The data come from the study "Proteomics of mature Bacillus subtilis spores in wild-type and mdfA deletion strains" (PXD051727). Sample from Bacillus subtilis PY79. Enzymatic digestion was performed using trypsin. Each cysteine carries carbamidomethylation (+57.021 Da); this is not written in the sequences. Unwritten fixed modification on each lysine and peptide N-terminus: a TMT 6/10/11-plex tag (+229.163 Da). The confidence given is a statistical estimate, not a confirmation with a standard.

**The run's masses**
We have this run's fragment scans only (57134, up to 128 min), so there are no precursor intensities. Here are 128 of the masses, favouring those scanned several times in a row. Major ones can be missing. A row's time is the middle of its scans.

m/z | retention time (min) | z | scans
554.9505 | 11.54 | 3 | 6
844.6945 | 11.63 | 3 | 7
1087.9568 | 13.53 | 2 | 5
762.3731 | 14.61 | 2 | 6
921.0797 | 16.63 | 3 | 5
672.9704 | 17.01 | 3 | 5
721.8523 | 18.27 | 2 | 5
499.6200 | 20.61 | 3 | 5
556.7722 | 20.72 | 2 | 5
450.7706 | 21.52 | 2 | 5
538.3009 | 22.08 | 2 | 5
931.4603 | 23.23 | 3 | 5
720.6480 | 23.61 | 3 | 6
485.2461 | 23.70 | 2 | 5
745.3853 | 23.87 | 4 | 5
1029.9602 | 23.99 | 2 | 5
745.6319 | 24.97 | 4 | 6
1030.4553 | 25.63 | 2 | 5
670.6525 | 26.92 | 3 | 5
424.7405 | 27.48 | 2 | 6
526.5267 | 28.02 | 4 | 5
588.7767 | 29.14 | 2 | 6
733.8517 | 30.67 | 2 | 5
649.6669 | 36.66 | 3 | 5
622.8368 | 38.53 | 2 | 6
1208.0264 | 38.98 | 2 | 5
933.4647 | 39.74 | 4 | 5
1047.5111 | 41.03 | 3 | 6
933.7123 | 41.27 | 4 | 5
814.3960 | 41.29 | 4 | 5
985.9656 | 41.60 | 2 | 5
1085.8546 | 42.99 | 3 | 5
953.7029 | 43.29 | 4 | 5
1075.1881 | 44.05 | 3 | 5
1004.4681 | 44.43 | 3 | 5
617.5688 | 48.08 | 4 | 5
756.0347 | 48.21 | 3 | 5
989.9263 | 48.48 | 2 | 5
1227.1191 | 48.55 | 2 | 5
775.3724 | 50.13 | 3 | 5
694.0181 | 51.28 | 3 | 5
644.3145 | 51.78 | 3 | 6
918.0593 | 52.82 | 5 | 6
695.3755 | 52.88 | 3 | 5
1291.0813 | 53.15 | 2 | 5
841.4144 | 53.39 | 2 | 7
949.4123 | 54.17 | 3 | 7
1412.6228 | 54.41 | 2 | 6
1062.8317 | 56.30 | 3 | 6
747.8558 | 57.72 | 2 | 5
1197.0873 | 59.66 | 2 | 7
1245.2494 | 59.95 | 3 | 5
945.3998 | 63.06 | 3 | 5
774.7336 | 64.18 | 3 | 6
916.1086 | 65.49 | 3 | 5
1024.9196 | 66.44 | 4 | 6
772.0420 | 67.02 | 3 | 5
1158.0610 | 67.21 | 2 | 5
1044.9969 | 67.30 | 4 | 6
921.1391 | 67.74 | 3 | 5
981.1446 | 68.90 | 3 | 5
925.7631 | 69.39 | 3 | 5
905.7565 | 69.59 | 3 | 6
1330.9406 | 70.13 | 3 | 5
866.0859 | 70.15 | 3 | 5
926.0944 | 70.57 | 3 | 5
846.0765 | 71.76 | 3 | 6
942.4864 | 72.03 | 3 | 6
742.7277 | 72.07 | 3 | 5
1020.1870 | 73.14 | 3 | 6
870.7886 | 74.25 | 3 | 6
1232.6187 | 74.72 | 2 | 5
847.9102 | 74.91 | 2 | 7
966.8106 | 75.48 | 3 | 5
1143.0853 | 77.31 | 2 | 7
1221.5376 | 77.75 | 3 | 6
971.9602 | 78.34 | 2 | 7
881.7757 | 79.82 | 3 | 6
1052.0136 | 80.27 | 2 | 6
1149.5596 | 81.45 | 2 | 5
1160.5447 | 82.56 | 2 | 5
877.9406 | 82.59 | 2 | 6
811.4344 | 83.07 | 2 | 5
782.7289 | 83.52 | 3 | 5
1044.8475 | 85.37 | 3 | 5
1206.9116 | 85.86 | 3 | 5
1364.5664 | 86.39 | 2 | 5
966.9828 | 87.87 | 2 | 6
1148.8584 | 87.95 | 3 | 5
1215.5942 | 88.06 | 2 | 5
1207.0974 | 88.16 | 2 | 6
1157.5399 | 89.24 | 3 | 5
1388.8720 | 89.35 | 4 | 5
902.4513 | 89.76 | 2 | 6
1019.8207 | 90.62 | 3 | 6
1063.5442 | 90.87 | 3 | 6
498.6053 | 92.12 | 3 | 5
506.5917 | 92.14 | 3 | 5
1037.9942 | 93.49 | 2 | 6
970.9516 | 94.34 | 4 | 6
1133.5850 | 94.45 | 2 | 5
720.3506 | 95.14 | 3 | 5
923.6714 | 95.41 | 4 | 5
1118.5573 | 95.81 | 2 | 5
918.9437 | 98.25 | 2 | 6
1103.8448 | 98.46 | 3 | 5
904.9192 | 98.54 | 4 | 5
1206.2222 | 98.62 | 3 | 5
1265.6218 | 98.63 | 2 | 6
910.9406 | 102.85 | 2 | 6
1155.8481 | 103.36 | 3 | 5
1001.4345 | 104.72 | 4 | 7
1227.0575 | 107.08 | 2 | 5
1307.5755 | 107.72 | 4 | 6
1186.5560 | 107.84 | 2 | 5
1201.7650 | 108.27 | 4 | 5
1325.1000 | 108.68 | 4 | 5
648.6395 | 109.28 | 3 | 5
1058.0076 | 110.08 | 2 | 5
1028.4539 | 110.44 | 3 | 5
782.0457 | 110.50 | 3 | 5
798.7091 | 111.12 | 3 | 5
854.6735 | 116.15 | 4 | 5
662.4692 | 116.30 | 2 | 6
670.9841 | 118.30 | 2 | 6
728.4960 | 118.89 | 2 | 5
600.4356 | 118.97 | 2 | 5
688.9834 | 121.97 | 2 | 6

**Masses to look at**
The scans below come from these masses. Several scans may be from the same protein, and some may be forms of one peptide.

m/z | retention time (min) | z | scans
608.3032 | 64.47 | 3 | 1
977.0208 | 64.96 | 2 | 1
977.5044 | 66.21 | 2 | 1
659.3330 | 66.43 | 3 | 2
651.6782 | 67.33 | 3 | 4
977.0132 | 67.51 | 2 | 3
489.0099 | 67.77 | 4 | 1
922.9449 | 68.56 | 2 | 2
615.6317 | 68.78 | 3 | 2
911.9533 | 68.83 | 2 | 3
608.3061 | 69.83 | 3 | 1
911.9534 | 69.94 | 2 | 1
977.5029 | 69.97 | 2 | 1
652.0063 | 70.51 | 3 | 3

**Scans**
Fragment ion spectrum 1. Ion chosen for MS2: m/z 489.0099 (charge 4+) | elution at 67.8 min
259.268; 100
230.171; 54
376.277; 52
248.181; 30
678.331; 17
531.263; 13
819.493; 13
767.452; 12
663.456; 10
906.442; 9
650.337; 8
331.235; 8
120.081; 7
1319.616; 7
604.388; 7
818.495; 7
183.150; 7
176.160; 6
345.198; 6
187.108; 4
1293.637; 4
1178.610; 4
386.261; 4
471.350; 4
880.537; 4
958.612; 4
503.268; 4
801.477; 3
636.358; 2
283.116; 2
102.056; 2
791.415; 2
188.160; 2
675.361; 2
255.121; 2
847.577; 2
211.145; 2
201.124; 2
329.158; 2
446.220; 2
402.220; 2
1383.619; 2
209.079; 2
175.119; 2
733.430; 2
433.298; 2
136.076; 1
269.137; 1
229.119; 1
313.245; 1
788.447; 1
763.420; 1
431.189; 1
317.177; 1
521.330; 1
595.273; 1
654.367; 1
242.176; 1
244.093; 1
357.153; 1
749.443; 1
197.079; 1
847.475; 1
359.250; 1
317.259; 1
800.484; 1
Best match: N[Deamidated]GEFIDVTNEDLK - near certain, 99%
Ion assignments:
cleaved tag: 230.171
y1: 376.277
b4: 678.331
b3: 531.263
b6: 906.442
a4: 650.337
Imm-F: 120.081
y3: 604.388
b1: 345.198
y2-H2O: 471.350
a3: 503.268
Imm-E: 102.056
b5: 791.415
b2: 402.220
y4: 733.430
a5: 763.420
y5: 847.475
y1-NH3: 359.250

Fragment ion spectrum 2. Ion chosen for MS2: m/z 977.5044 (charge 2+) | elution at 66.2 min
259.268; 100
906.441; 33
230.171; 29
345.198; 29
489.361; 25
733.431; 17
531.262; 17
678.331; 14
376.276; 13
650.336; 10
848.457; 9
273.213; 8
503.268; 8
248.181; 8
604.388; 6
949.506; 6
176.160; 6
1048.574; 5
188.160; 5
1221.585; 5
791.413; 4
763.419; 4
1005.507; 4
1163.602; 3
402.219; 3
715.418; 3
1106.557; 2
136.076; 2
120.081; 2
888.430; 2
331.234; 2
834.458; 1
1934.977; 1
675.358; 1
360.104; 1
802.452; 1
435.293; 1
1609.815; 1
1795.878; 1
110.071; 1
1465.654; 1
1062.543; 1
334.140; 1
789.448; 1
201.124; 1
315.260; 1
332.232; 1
Relative to scan 1, the neutral mass is about 0.98 Da heavier. The peaks in common include scan 1's b2, b3, b4, b5, b6, y1, y3 and y4. Moved by the same mass: that scan's y5 to 848.457.
Best match: N[Deamidated]GEFIDVTN[Deamidated]EDLK - near certain, 99%
Ion assignments:
b6: 906.441
cleaved tag: 230.171
b1: 345.198
y2: 489.361
y4: 733.431
b3: 531.262
b4: 678.331
y1: 376.276
a4: 650.336
y5: 848.457
a3: 503.268
y3: 604.388
y6: 949.506
y7: 1048.574
b9: 1221.585
b5: 791.413
a5: 763.419
b7: 1005.507
y8: 1163.602
b2: 402.219
y4-H2O: 715.418
b8: 1106.557
Imm-F: 120.081
b6-H2O: 888.430
N[Deamidated]ED internal: 360.104
y12: 1609.815
b11: 1465.654
GEF internal: 334.140
VT internal: 201.124

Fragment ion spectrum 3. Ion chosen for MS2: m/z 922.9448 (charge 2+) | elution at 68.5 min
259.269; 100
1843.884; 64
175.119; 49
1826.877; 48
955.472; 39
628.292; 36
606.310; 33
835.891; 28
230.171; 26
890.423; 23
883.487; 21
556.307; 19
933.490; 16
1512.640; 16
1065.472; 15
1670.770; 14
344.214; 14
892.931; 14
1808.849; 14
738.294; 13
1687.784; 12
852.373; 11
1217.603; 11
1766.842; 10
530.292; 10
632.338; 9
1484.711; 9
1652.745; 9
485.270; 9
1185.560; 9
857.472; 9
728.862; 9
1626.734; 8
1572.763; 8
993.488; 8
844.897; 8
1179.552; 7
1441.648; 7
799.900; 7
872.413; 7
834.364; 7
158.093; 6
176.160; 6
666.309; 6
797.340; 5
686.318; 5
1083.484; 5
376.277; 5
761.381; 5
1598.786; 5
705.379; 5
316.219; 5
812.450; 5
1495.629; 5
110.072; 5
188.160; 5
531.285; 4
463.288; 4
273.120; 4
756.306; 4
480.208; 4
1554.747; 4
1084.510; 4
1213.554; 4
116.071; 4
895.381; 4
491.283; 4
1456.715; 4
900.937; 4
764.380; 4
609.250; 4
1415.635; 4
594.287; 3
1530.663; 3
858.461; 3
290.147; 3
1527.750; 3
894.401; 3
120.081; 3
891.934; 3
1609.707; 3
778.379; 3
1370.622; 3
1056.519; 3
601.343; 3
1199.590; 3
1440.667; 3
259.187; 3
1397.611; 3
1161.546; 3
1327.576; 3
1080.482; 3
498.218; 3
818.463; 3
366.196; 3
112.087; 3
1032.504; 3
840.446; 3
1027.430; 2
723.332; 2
Best match: NFDVLDEETGLADR plus a sodium ion in place of a proton (+21.982 Da), site not determined - very likely, 90%
Ion assignments:
y1: 175.119
b6: 955.472
b3: 606.310
cleaved tag: 230.171
y8: 890.423
b13: 1670.770
b1: 344.214
y6: 632.338
b11: 1484.711
a8: 1185.560
y8-H2O: 872.413
y1-NH3: 158.093
y7: 761.381
b4: 705.379
a1: 316.219
y5: 531.285
a2: 463.288
y2-NH3: 273.120
b7: 1084.510
b8: 1213.554
b2: 491.283
a11: 1456.715
y2: 290.147
Imm-F: 120.081
a7: 1056.519
b5: 818.463
Imm-R-NH3: 112.087
y9: 1027.430

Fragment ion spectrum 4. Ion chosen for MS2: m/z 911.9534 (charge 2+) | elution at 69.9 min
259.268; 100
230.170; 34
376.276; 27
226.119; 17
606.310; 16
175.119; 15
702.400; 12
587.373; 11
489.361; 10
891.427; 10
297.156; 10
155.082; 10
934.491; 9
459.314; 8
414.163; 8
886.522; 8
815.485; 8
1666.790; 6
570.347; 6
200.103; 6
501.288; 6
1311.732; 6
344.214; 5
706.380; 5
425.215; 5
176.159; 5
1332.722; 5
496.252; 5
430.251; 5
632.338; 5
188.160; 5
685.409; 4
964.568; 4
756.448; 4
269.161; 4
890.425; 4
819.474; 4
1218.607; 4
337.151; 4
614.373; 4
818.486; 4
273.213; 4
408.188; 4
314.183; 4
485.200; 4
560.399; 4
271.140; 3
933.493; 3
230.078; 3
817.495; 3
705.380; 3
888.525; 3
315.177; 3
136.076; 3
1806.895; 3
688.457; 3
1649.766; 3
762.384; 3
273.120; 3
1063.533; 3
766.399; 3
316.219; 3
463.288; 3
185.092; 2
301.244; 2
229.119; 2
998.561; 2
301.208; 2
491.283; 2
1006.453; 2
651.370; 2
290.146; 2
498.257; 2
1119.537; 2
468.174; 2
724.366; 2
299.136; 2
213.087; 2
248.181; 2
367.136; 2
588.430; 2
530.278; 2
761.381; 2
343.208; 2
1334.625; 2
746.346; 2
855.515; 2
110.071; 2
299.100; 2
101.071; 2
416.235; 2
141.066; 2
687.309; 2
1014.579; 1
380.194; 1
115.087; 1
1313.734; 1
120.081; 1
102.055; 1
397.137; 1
Compared with scan 3, this peptide measures about 21.98 Da lighter. Recurring here: that scan's b2, b3, b4, y1, y2, y6, y7 and y8. Moved by the same mass: scan 3's b6 to 933.493.
Best match: NFDVLDEETGLADR - very likely, 90%
Ion assignments:
cleaved tag: 230.170
b3: 606.310
y1: 175.119
b1: 344.214
y6: 632.338
y8: 890.425
b6: 933.493
b4: 705.380
y2-NH3: 273.120
a1: 316.219
a2: 463.288
b2: 491.283
y2: 290.146
y7: 761.381
Imm-F: 120.081
Imm-E: 102.055

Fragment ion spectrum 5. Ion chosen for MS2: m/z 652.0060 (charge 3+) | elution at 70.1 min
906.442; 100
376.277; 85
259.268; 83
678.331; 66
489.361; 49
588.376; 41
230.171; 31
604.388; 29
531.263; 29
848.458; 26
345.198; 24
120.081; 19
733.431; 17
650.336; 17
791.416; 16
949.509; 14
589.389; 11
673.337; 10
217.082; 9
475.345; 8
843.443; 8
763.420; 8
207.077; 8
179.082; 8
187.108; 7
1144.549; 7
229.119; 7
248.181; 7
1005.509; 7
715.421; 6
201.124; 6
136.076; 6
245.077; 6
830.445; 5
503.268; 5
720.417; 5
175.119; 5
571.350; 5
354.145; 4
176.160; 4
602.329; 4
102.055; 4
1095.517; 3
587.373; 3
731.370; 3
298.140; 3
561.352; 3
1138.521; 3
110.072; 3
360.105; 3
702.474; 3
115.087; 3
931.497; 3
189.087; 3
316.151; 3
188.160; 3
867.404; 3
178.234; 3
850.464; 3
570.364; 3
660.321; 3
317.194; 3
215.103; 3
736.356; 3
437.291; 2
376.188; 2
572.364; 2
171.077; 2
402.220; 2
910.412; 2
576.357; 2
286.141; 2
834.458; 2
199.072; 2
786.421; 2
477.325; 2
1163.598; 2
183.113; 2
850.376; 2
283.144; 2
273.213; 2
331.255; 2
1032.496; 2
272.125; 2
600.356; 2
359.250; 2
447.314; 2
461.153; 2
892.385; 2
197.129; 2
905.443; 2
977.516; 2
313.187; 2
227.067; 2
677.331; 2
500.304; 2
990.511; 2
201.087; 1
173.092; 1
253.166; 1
The same neutral mass as scan 2, at another charge, but 4 min later. The peaks in common include that scan's b7, y1, y2, y3, y4, y5, y6 and y8.
Best match: N[Deamidated]GEFIDVTN[Deamidated]EDLK - near certain, 99%
Ion assignments:
b6: 906.442
y1: 376.277
b4: 678.331
y2: 489.361
cleaved tag: 230.171
y3: 604.388
b3: 531.263
y5: 848.458
b1: 345.198
Imm-F: 120.081
y4: 733.431
a4: 650.336
b5: 791.416
y6: 949.509
TN[Deamidated] internal: 217.082
a5: 763.420
DV-CO internal: 187.108
ID internal: 229.119
b7: 1005.509
y4-H2O: 715.421
VT internal: 201.124
N[Deamidated]E internal: 245.077
y5-H2O: 830.445
a3: 503.268
Imm-E: 102.055
DVT-H2O internal: 298.140
N[Deamidated]ED internal: 360.105
y6-H2O: 931.497
TN[Deamidated]-CO internal: 189.087
DVT internal: 316.151
b4-H2O: 660.321
DV internal: 215.103
FID internal: 376.188
b2: 402.220
TN[Deamidated]-H2O internal: 199.072
y8: 1163.598
VT-H2O internal: 183.113
y1-NH3: 359.250
TN[Deamidated]ED internal: 461.153
a7: 977.516
N[Deamidated]E-H2O internal: 227.067

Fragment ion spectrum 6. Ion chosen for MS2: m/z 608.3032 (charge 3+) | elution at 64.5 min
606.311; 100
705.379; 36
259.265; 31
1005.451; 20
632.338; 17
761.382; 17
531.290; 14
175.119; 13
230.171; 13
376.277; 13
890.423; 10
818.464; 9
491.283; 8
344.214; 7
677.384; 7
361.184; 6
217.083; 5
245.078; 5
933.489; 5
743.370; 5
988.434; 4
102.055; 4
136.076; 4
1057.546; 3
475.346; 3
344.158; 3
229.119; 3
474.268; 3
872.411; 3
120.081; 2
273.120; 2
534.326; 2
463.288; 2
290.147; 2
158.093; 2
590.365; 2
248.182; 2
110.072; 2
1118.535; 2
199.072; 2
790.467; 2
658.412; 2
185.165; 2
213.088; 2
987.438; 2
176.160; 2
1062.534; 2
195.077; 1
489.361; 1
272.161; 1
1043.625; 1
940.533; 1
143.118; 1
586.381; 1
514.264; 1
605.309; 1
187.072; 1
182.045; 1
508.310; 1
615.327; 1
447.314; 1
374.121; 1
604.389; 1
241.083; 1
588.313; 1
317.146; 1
The same neutral mass as scan 4, at another charge, but 5 min earlier. The peaks in common include scan 4's b3, b4, b6, y1, y2, y6, y7 and y8.
Best match: NFDVLDEETGLADR - near certain, 99%
Ion assignments:
b3: 606.311
b4: 705.379
y9: 1005.451
y6: 632.338
y7: 761.382
y5: 531.290
y1: 175.119
cleaved tag: 230.171
y8: 890.423
b5: 818.464
b2: 491.283
b1: 344.214
a4: 677.384
y3: 361.184
DE-CO internal: 217.083
DE internal: 245.078
b6: 933.489
y7-H2O: 743.370
y9-NH3: 988.434
Imm-E: 102.055
y3-NH3: 344.158
LD internal: 229.119
y4: 474.268
y8-H2O: 872.411
Imm-F: 120.081
y2-NH3: 273.120
a2: 463.288
y2: 290.147
y1-NH3: 158.093
y10: 1118.535
a5: 790.467
y9-H2O: 987.438
b7: 1062.534
TGL internal: 272.161
y5-NH3: 514.264
AD internal: 187.072
DEE internal: 374.121

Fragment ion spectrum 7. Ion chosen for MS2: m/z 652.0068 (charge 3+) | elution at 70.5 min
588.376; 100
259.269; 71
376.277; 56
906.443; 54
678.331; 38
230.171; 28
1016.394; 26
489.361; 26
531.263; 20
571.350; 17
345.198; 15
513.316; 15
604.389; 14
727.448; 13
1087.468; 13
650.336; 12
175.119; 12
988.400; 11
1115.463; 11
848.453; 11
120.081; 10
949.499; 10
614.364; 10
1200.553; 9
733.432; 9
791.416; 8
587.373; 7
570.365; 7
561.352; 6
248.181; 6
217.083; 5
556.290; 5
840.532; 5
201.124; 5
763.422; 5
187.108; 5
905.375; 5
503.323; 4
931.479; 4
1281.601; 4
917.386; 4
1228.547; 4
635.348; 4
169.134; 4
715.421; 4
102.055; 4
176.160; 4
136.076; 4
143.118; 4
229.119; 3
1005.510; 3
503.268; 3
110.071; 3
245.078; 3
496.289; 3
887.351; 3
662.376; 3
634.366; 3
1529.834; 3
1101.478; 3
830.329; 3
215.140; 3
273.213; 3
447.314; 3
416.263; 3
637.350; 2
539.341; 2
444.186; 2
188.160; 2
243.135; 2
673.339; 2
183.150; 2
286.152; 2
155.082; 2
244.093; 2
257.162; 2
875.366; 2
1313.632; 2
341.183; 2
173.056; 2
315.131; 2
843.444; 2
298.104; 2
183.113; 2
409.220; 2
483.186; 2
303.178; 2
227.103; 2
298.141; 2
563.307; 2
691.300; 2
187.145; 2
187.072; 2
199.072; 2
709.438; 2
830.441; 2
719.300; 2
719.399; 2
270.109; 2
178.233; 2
The same precursor as scan 5 and at about the same time. The peaks in common include that scan's b6, b7, y1, y2, y3, y4, y5 and y6.
Best match: N[Deamidated]GEFIDVTN[Deamidated]EDLK - near certain, 99%
Ion assignments:
y1: 376.277
b6: 906.443
b4: 678.331
cleaved tag: 230.171
y2: 489.361
b3: 531.263
b1: 345.198
y3: 604.389
a4: 650.336
y5: 848.453
Imm-F: 120.081
y6: 949.499
y4: 733.432
b5: 791.416
a5: 763.422
y4-H2O: 715.421
Imm-E: 102.055
b7: 1005.510
a3: 503.268
y5-H2O: 830.441

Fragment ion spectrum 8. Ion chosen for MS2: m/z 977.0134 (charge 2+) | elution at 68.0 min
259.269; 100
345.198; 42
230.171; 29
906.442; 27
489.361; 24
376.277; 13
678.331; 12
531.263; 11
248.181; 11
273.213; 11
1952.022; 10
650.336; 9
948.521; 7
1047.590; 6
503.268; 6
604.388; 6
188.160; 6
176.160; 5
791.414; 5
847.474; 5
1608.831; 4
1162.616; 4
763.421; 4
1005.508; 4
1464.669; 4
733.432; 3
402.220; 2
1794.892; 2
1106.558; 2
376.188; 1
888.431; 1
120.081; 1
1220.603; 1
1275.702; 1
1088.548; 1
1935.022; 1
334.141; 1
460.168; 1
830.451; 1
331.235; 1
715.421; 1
Same neutral mass as scan 1, in a different charge state and at about the same time. Recurring here: that scan's b3, b4, b5, b6, y1, y3, y4 and y5.
Best match: N[Deamidated]GEFIDVTNEDLK - near certain, 99%
Ion assignments:
b1: 345.198
cleaved tag: 230.171
b6: 906.442
y2: 489.361
y1: 376.277
b4: 678.331
b3: 531.263
a4: 650.336
y6: 948.521
y7: 1047.590
a3: 503.268
y3: 604.388
b5: 791.414
y5: 847.474
y12: 1608.831
y8: 1162.616
a5: 763.421
b7: 1005.508
b11: 1464.669
y4: 733.432
b2: 402.220
b8: 1106.558
FID internal: 376.188
b6-H2O: 888.431
Imm-F: 120.081
b9: 1220.603
y9: 1275.702
b8-H2O: 1088.548
GEF internal: 334.141
TNED internal: 460.168
y5-NH3: 830.451
y4-H2O: 715.421

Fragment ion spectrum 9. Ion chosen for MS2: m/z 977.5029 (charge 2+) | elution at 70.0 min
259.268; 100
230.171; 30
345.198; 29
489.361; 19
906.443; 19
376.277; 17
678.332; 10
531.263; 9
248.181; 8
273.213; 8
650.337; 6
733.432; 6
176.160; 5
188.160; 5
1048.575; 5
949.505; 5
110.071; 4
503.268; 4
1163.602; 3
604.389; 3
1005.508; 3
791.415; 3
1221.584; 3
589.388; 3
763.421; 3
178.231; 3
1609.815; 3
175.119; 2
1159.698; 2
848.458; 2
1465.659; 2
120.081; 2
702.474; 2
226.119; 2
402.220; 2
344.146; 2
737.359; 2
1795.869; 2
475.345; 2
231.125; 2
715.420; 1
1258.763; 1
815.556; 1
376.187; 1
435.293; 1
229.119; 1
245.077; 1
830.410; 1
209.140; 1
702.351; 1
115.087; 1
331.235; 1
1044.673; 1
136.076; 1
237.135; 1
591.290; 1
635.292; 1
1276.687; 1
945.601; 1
Same precursor as scan 2, but 4 min later. The peaks in common include scan 2's y2, y3, y4, y5, y6, y7, y8 and y12.
Best match: N[Deamidated]GEFIDVTN[Deamidated]EDLK - near certain, 99%
Ion assignments:
cleaved tag: 230.171
b1: 345.198
y2: 489.361
b6: 906.443
y1: 376.277
b4: 678.332
b3: 531.263
a4: 650.337
y4: 733.432
y7: 1048.575
y6: 949.505
a3: 503.268
y8: 1163.602
y3: 604.389
b7: 1005.508
b5: 791.415
b9: 1221.584
a5: 763.421
y12: 1609.815
y5: 848.458
b11: 1465.659
Imm-F: 120.081
b2: 402.220
y4-H2O: 715.420
FID internal: 376.187
ID internal: 229.119
N[Deamidated]E internal: 245.077
y9: 1276.687

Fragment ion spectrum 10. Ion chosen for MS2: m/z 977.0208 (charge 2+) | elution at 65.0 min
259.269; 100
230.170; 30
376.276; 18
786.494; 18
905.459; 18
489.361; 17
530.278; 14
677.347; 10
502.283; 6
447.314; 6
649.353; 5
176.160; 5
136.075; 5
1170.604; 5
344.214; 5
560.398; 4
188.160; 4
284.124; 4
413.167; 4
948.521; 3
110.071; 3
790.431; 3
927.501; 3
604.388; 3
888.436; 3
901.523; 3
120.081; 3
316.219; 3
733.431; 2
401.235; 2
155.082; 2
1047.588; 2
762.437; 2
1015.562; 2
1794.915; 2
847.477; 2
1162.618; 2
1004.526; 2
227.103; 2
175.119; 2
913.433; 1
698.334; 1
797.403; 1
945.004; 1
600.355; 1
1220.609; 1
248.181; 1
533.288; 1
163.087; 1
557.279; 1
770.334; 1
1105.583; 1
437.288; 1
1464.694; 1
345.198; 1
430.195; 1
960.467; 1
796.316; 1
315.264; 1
Best match: NGEFIDVTNEDLK selected as M+1 - near certain, 99%
Ion assignments:
cleaved tag: 230.170
y1: 376.276
b6: 905.459
y2: 489.361
b3: 530.278
b4: 677.347
a3: 502.283
a4: 649.353
b1: 344.214
y6: 948.521
b5: 790.431
y3: 604.388
b6-NH3: 888.436
Imm-F: 120.081
a1: 316.219
y4: 733.431
b2: 401.235
y7: 1047.588
a5: 762.437
y5: 847.477
y8: 1162.618
b7: 1004.526
b8: 1105.583
DVTN internal: 430.195

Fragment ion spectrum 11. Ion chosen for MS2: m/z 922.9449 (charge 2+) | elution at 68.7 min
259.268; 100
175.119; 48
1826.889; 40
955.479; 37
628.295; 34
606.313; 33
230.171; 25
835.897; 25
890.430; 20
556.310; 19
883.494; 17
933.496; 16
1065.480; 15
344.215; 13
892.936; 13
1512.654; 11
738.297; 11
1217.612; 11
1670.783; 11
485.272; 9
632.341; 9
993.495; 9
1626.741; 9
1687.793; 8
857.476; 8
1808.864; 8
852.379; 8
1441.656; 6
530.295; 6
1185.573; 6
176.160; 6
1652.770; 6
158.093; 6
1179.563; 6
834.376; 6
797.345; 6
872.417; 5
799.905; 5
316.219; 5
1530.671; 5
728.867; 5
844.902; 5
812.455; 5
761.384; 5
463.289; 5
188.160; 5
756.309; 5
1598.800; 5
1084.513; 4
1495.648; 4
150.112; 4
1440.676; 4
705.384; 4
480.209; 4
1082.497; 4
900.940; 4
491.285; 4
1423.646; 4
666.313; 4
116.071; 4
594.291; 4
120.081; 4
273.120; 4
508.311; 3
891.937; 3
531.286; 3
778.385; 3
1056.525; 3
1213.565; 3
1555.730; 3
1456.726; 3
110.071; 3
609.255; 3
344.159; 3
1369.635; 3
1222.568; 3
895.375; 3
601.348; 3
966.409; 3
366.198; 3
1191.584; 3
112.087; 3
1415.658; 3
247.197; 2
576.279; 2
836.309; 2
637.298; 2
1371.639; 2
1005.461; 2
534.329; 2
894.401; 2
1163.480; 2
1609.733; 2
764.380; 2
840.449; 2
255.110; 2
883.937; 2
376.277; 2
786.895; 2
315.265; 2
Same precursor as scan 3 and at about the same time. A modification may sit on another residue here, which would move the fragments between the two sites. Recurring here: that scan's b7, b8, b13, y1, y5, y6, y7 and y8.
Best match: NFDVLDEETGLADR plus a sodium ion in place of a proton (+21.982 Da), site not determined - very likely, 90%
Ion assignments:
y1: 175.119
b6: 955.479
b3: 628.295
cleaved tag: 230.171
y8: 890.430
b1: 344.215
y11: 1217.612
b13: 1670.783
y6: 632.341
a8: 1185.573
b13-H2O: 1652.770
y1-NH3: 158.093
y8-H2O: 872.417
a1: 316.219
a5: 812.455
y7: 761.384
a2: 463.289
b7: 1084.513
b2: 491.285
Imm-F: 120.081
y2-NH3: 273.120
y5: 531.286
a7: 1056.525
b8: 1213.565
y3-NH3: 344.159
Imm-R-NH3: 112.087
b10: 1371.639
y9: 1005.461
b5: 840.449

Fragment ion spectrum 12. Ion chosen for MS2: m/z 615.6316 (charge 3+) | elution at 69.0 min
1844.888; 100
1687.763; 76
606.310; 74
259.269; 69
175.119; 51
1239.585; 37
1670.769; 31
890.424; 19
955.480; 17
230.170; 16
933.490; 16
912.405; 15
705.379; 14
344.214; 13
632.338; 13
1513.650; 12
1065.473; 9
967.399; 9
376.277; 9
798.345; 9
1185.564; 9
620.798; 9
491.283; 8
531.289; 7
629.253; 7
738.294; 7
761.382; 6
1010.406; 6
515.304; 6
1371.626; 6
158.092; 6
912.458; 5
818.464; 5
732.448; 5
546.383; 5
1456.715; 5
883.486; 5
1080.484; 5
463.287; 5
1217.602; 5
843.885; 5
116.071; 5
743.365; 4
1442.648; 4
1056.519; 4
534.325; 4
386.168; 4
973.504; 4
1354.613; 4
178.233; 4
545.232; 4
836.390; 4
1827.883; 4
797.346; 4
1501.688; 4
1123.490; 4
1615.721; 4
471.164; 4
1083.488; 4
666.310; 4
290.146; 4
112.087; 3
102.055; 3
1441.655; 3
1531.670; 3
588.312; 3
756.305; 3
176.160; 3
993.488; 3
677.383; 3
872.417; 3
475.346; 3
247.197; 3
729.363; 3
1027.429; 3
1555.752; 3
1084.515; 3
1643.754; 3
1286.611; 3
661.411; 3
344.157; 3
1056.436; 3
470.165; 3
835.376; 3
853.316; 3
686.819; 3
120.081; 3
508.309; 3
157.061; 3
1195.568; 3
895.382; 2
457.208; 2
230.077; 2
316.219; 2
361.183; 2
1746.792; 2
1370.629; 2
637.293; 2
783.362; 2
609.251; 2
Same neutral mass as scan 3, in a different charge state. The peaks in common include scan 3's b13, y1, y2, y5, y6, y7, y8 and y9.
Best match: NFDVLDEETGLADR with a sodium ion in place of a proton (+21.982 Da) (unlocalised) - very likely, 90%
Ion assignments:
precursor: 1844.888
b3: 606.310
y1: 175.119
y11: 1239.585
b13: 1670.769
y8: 890.424
b6: 955.480
cleaved tag: 230.170
b4: 705.379
b1: 344.214
y6: 632.338
b2: 491.283
y5: 531.289
y7: 761.382
y9-NH3: 1010.406
b10: 1371.626
y1-NH3: 158.092
b5: 818.464
a2: 463.287
y7-H2O: 743.365
a7: 1056.519
y12: 1354.613
y13: 1501.688
y10-NH3: 1123.490
y2: 290.146
Imm-R-NH3: 112.087
Imm-E: 102.055
a4: 677.383
y8-H2O: 872.417
y9: 1027.429
b12: 1555.752
b7: 1084.515
y3-NH3: 344.157
Imm-F: 120.081
a1: 316.219
y3: 361.183

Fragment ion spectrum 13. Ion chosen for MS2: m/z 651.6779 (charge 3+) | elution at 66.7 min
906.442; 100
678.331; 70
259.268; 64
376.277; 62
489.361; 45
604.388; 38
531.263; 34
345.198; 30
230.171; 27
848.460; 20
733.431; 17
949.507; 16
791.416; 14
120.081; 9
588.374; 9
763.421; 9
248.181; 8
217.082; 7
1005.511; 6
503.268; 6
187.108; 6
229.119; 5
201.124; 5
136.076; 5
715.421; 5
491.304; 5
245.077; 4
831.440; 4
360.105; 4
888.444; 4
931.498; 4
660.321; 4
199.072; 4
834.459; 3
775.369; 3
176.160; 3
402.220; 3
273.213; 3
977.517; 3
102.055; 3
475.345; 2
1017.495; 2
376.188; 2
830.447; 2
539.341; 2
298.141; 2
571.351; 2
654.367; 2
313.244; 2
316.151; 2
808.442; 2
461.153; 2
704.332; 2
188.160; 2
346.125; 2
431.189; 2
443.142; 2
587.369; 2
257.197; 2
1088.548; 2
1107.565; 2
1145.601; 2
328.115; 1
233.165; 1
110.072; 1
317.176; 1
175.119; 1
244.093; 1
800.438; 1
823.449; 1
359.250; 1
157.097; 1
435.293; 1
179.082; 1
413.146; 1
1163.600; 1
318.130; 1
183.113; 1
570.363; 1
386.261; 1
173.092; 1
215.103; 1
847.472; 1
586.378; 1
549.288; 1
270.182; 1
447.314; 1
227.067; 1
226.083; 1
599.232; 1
Same neutral mass as scan 8, in a different charge state. Shared peaks include that scan's b5, b6, b7, y1, y2, y3, y4 and y5.
Best match: N[Deamidated]GEFIDVTNEDLK - near certain, 99%
Ion assignments:
b6: 906.442
b4: 678.331
y1: 376.277
y2: 489.361
y3: 604.388
b3: 531.263
b1: 345.198
cleaved tag: 230.171
y4: 733.431
b5: 791.416
Imm-F: 120.081
a5: 763.421
ED-CO internal: 217.082
b7: 1005.511
a3: 503.268
DV-CO internal: 187.108
ID internal: 229.119
VT internal: 201.124
y4-H2O: 715.421
ED internal: 245.077
y6-NH3: 931.498
b4-H2O: 660.321
b2: 402.220
a7: 977.517
Imm-E: 102.055
FID internal: 376.188
y5-NH3: 830.447
DVT-H2O internal: 298.141
DVT internal: 316.151
b8-H2O: 1088.548
y8-NH3: 1145.601
NE internal: 244.093
y1-NH3: 359.250
VT-H2O internal: 183.113
DV internal: 215.103
y5: 847.472
y3-H2O: 586.378
ED-H2O internal: 227.067
NE-H2O internal: 226.083

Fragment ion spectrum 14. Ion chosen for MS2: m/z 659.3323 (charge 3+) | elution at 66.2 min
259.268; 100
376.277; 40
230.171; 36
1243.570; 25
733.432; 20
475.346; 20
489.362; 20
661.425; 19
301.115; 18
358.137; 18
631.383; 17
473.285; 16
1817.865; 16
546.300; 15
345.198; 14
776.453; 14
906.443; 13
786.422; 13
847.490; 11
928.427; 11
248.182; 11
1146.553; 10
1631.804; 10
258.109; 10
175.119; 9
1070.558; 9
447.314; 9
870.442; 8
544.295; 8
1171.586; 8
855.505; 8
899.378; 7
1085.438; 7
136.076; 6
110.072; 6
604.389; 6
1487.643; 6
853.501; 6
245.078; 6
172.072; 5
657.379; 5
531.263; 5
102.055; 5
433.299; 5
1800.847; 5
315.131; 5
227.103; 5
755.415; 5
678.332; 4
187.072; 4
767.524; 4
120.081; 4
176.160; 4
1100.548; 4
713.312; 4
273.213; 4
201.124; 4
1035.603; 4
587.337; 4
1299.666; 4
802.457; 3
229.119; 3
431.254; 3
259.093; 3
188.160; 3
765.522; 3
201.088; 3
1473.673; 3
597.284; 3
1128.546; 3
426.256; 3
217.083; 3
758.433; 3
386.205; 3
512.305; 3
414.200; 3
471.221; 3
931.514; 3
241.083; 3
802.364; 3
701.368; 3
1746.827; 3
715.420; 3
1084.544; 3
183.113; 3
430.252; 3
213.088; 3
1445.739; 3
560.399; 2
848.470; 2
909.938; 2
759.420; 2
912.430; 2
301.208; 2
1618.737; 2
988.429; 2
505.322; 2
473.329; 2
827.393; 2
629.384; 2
Best match: NGEFIDVTNEDLK plus an aluminium ion in place of three protons (+23.958 Da), site not determined - long shot, 35%; anything else - likely, 65%
Ion assignments:
y1: 376.277
cleaved tag: 230.171
b9: 1243.570
y4: 733.432
y2: 489.362
y3: 604.389
b11: 1487.643
Imm-E: 102.055
Imm-F: 120.081
y9: 1299.666
y4-H2O: 715.420

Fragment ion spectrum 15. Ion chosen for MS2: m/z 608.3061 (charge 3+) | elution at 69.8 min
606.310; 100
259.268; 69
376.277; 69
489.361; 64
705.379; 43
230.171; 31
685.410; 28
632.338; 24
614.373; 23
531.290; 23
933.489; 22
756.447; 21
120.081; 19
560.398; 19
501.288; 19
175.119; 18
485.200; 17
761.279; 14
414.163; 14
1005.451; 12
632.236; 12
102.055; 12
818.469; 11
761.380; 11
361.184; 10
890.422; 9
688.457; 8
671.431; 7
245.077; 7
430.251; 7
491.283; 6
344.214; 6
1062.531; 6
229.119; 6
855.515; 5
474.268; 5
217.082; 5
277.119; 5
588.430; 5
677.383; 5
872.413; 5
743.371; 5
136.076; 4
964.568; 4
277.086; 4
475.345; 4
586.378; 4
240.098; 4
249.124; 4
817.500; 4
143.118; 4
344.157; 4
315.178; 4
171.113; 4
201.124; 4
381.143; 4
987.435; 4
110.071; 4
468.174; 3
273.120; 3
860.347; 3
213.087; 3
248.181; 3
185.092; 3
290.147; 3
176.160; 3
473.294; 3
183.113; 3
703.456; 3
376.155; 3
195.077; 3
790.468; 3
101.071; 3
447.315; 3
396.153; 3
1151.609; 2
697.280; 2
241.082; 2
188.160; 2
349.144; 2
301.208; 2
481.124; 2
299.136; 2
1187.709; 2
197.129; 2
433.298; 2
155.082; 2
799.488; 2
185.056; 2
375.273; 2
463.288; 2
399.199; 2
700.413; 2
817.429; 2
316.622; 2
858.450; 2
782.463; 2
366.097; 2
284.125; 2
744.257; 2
The same neutral mass as scan 4, at another charge and at about the same time. Recurring here: that scan's b3, b4, b6, y1, y2, y6, y7 and y8.
Best match: NFDVLDEETGLADR - near certain, 99%
Ion assignments:
b3: 606.310
b4: 705.379
cleaved tag: 230.171
y6: 632.338
y5: 531.290
b6: 933.489
Imm-F: 120.081
y1: 175.119
y9: 1005.451
Imm-E: 102.055
b5: 818.469
y7: 761.380
y3: 361.184
y8: 890.422
b2: 491.283
b1: 344.214
b7: 1062.531
y4: 474.268
a4: 677.383
y8-H2O: 872.413
y7-H2O: 743.371
y3-NH3: 344.157
y9-H2O: 987.435
y2-NH3: 273.120
y2: 290.147
a5: 790.468
a2: 463.288

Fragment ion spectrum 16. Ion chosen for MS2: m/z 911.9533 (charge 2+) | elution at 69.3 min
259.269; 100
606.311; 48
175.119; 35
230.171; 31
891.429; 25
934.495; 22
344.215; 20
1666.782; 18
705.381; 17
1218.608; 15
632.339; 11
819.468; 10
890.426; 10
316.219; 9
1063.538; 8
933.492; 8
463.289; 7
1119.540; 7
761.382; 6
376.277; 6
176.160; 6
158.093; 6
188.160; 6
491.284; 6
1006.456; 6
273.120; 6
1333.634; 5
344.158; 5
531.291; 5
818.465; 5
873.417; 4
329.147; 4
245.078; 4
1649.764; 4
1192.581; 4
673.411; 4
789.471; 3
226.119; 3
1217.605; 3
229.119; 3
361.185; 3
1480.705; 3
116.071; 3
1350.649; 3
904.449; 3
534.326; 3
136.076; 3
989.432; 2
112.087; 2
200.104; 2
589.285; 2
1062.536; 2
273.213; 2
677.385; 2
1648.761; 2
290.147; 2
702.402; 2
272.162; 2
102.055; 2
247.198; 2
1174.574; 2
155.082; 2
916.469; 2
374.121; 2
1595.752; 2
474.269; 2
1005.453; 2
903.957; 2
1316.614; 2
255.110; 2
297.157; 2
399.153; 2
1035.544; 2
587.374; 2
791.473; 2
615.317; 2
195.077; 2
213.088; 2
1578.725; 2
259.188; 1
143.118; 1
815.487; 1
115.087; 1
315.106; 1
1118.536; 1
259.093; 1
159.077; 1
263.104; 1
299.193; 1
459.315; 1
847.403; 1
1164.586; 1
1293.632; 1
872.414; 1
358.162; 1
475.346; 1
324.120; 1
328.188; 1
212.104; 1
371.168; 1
Same precursor as scan 4. Recurring here: that scan's b3, b4, b6, y1, y2, y6, y7 and y8.
Best match: NFDVLDEETGLADR - near certain, 99%
Ion assignments:
b3: 606.311
y1: 175.119
cleaved tag: 230.171
b1: 344.215
b4: 705.381
y6: 632.339
y8: 890.426
a1: 316.219
b6: 933.492
a2: 463.289
y7: 761.382
y1-NH3: 158.093
b2: 491.284
y2-NH3: 273.120
y3-NH3: 344.158
y5: 531.291
b5: 818.465
y11: 1217.605
y3: 361.185
Imm-R-NH3: 112.087
b3-NH3: 589.285
b7: 1062.536
a4: 677.385
y2: 290.147
TGL internal: 272.162
Imm-E: 102.055
b6-NH3: 916.469
DEE internal: 374.121
y4: 474.269
y9: 1005.453
y6-NH3: 615.317
y10: 1118.536
y8-H2O: 872.414
LDE internal: 358.162
DVL internal: 328.188

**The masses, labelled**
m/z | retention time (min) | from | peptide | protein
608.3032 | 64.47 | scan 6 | NFDVLDEETGLADR | ahpC
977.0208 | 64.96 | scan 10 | NGEFIDVTNEDLK selected as M+1 | ahpC
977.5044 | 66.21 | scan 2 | N[Deamidated]GEFIDVTN[Deamidated]EDLK | ahpC
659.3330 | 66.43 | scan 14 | NGEFIDVTNEDLK and an aluminium ion in place of three protons (+23.958 Da), position not fixed by the fragments (only a guess) | ahpC, if the peptide is right
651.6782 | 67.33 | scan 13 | N[Deamidated]GEFIDVTNEDLK | ahpC
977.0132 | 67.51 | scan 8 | N[Deamidated]GEFIDVTNEDLK | ahpC
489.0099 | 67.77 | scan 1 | N[Deamidated]GEFIDVTNEDLK | ahpC
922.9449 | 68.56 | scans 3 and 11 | NFDVLDEETGLADR plus a sodium ion in place of a proton (+21.982 Da), site not determined | ahpC
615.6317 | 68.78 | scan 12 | NFDVLDEETGLADR and a sodium ion in place of a proton (+21.982 Da), position not fixed by the fragments | ahpC
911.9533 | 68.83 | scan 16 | NFDVLDEETGLADR | ahpC
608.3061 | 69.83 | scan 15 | NFDVLDEETGLADR | ahpC
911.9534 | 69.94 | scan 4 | NFDVLDEETGLADR | ahpC
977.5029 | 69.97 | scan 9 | N[Deamidated]GEFIDVTN[Deamidated]EDLK | ahpC
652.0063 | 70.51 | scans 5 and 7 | N[Deamidated]GEFIDVTN[Deamidated]EDLK | ahpC

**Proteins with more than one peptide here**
- Scans 1, 2, 3, 4, 5, 6, 7, 8, 9, 10, 11, 12, 13, 15 and 16: 2 peptides of Alkyl hydroperoxide reductase C (ahpC, P80239). These scans cover residues 18-30 and 107-120 of its 187 residues. Scan 14 may belong here too.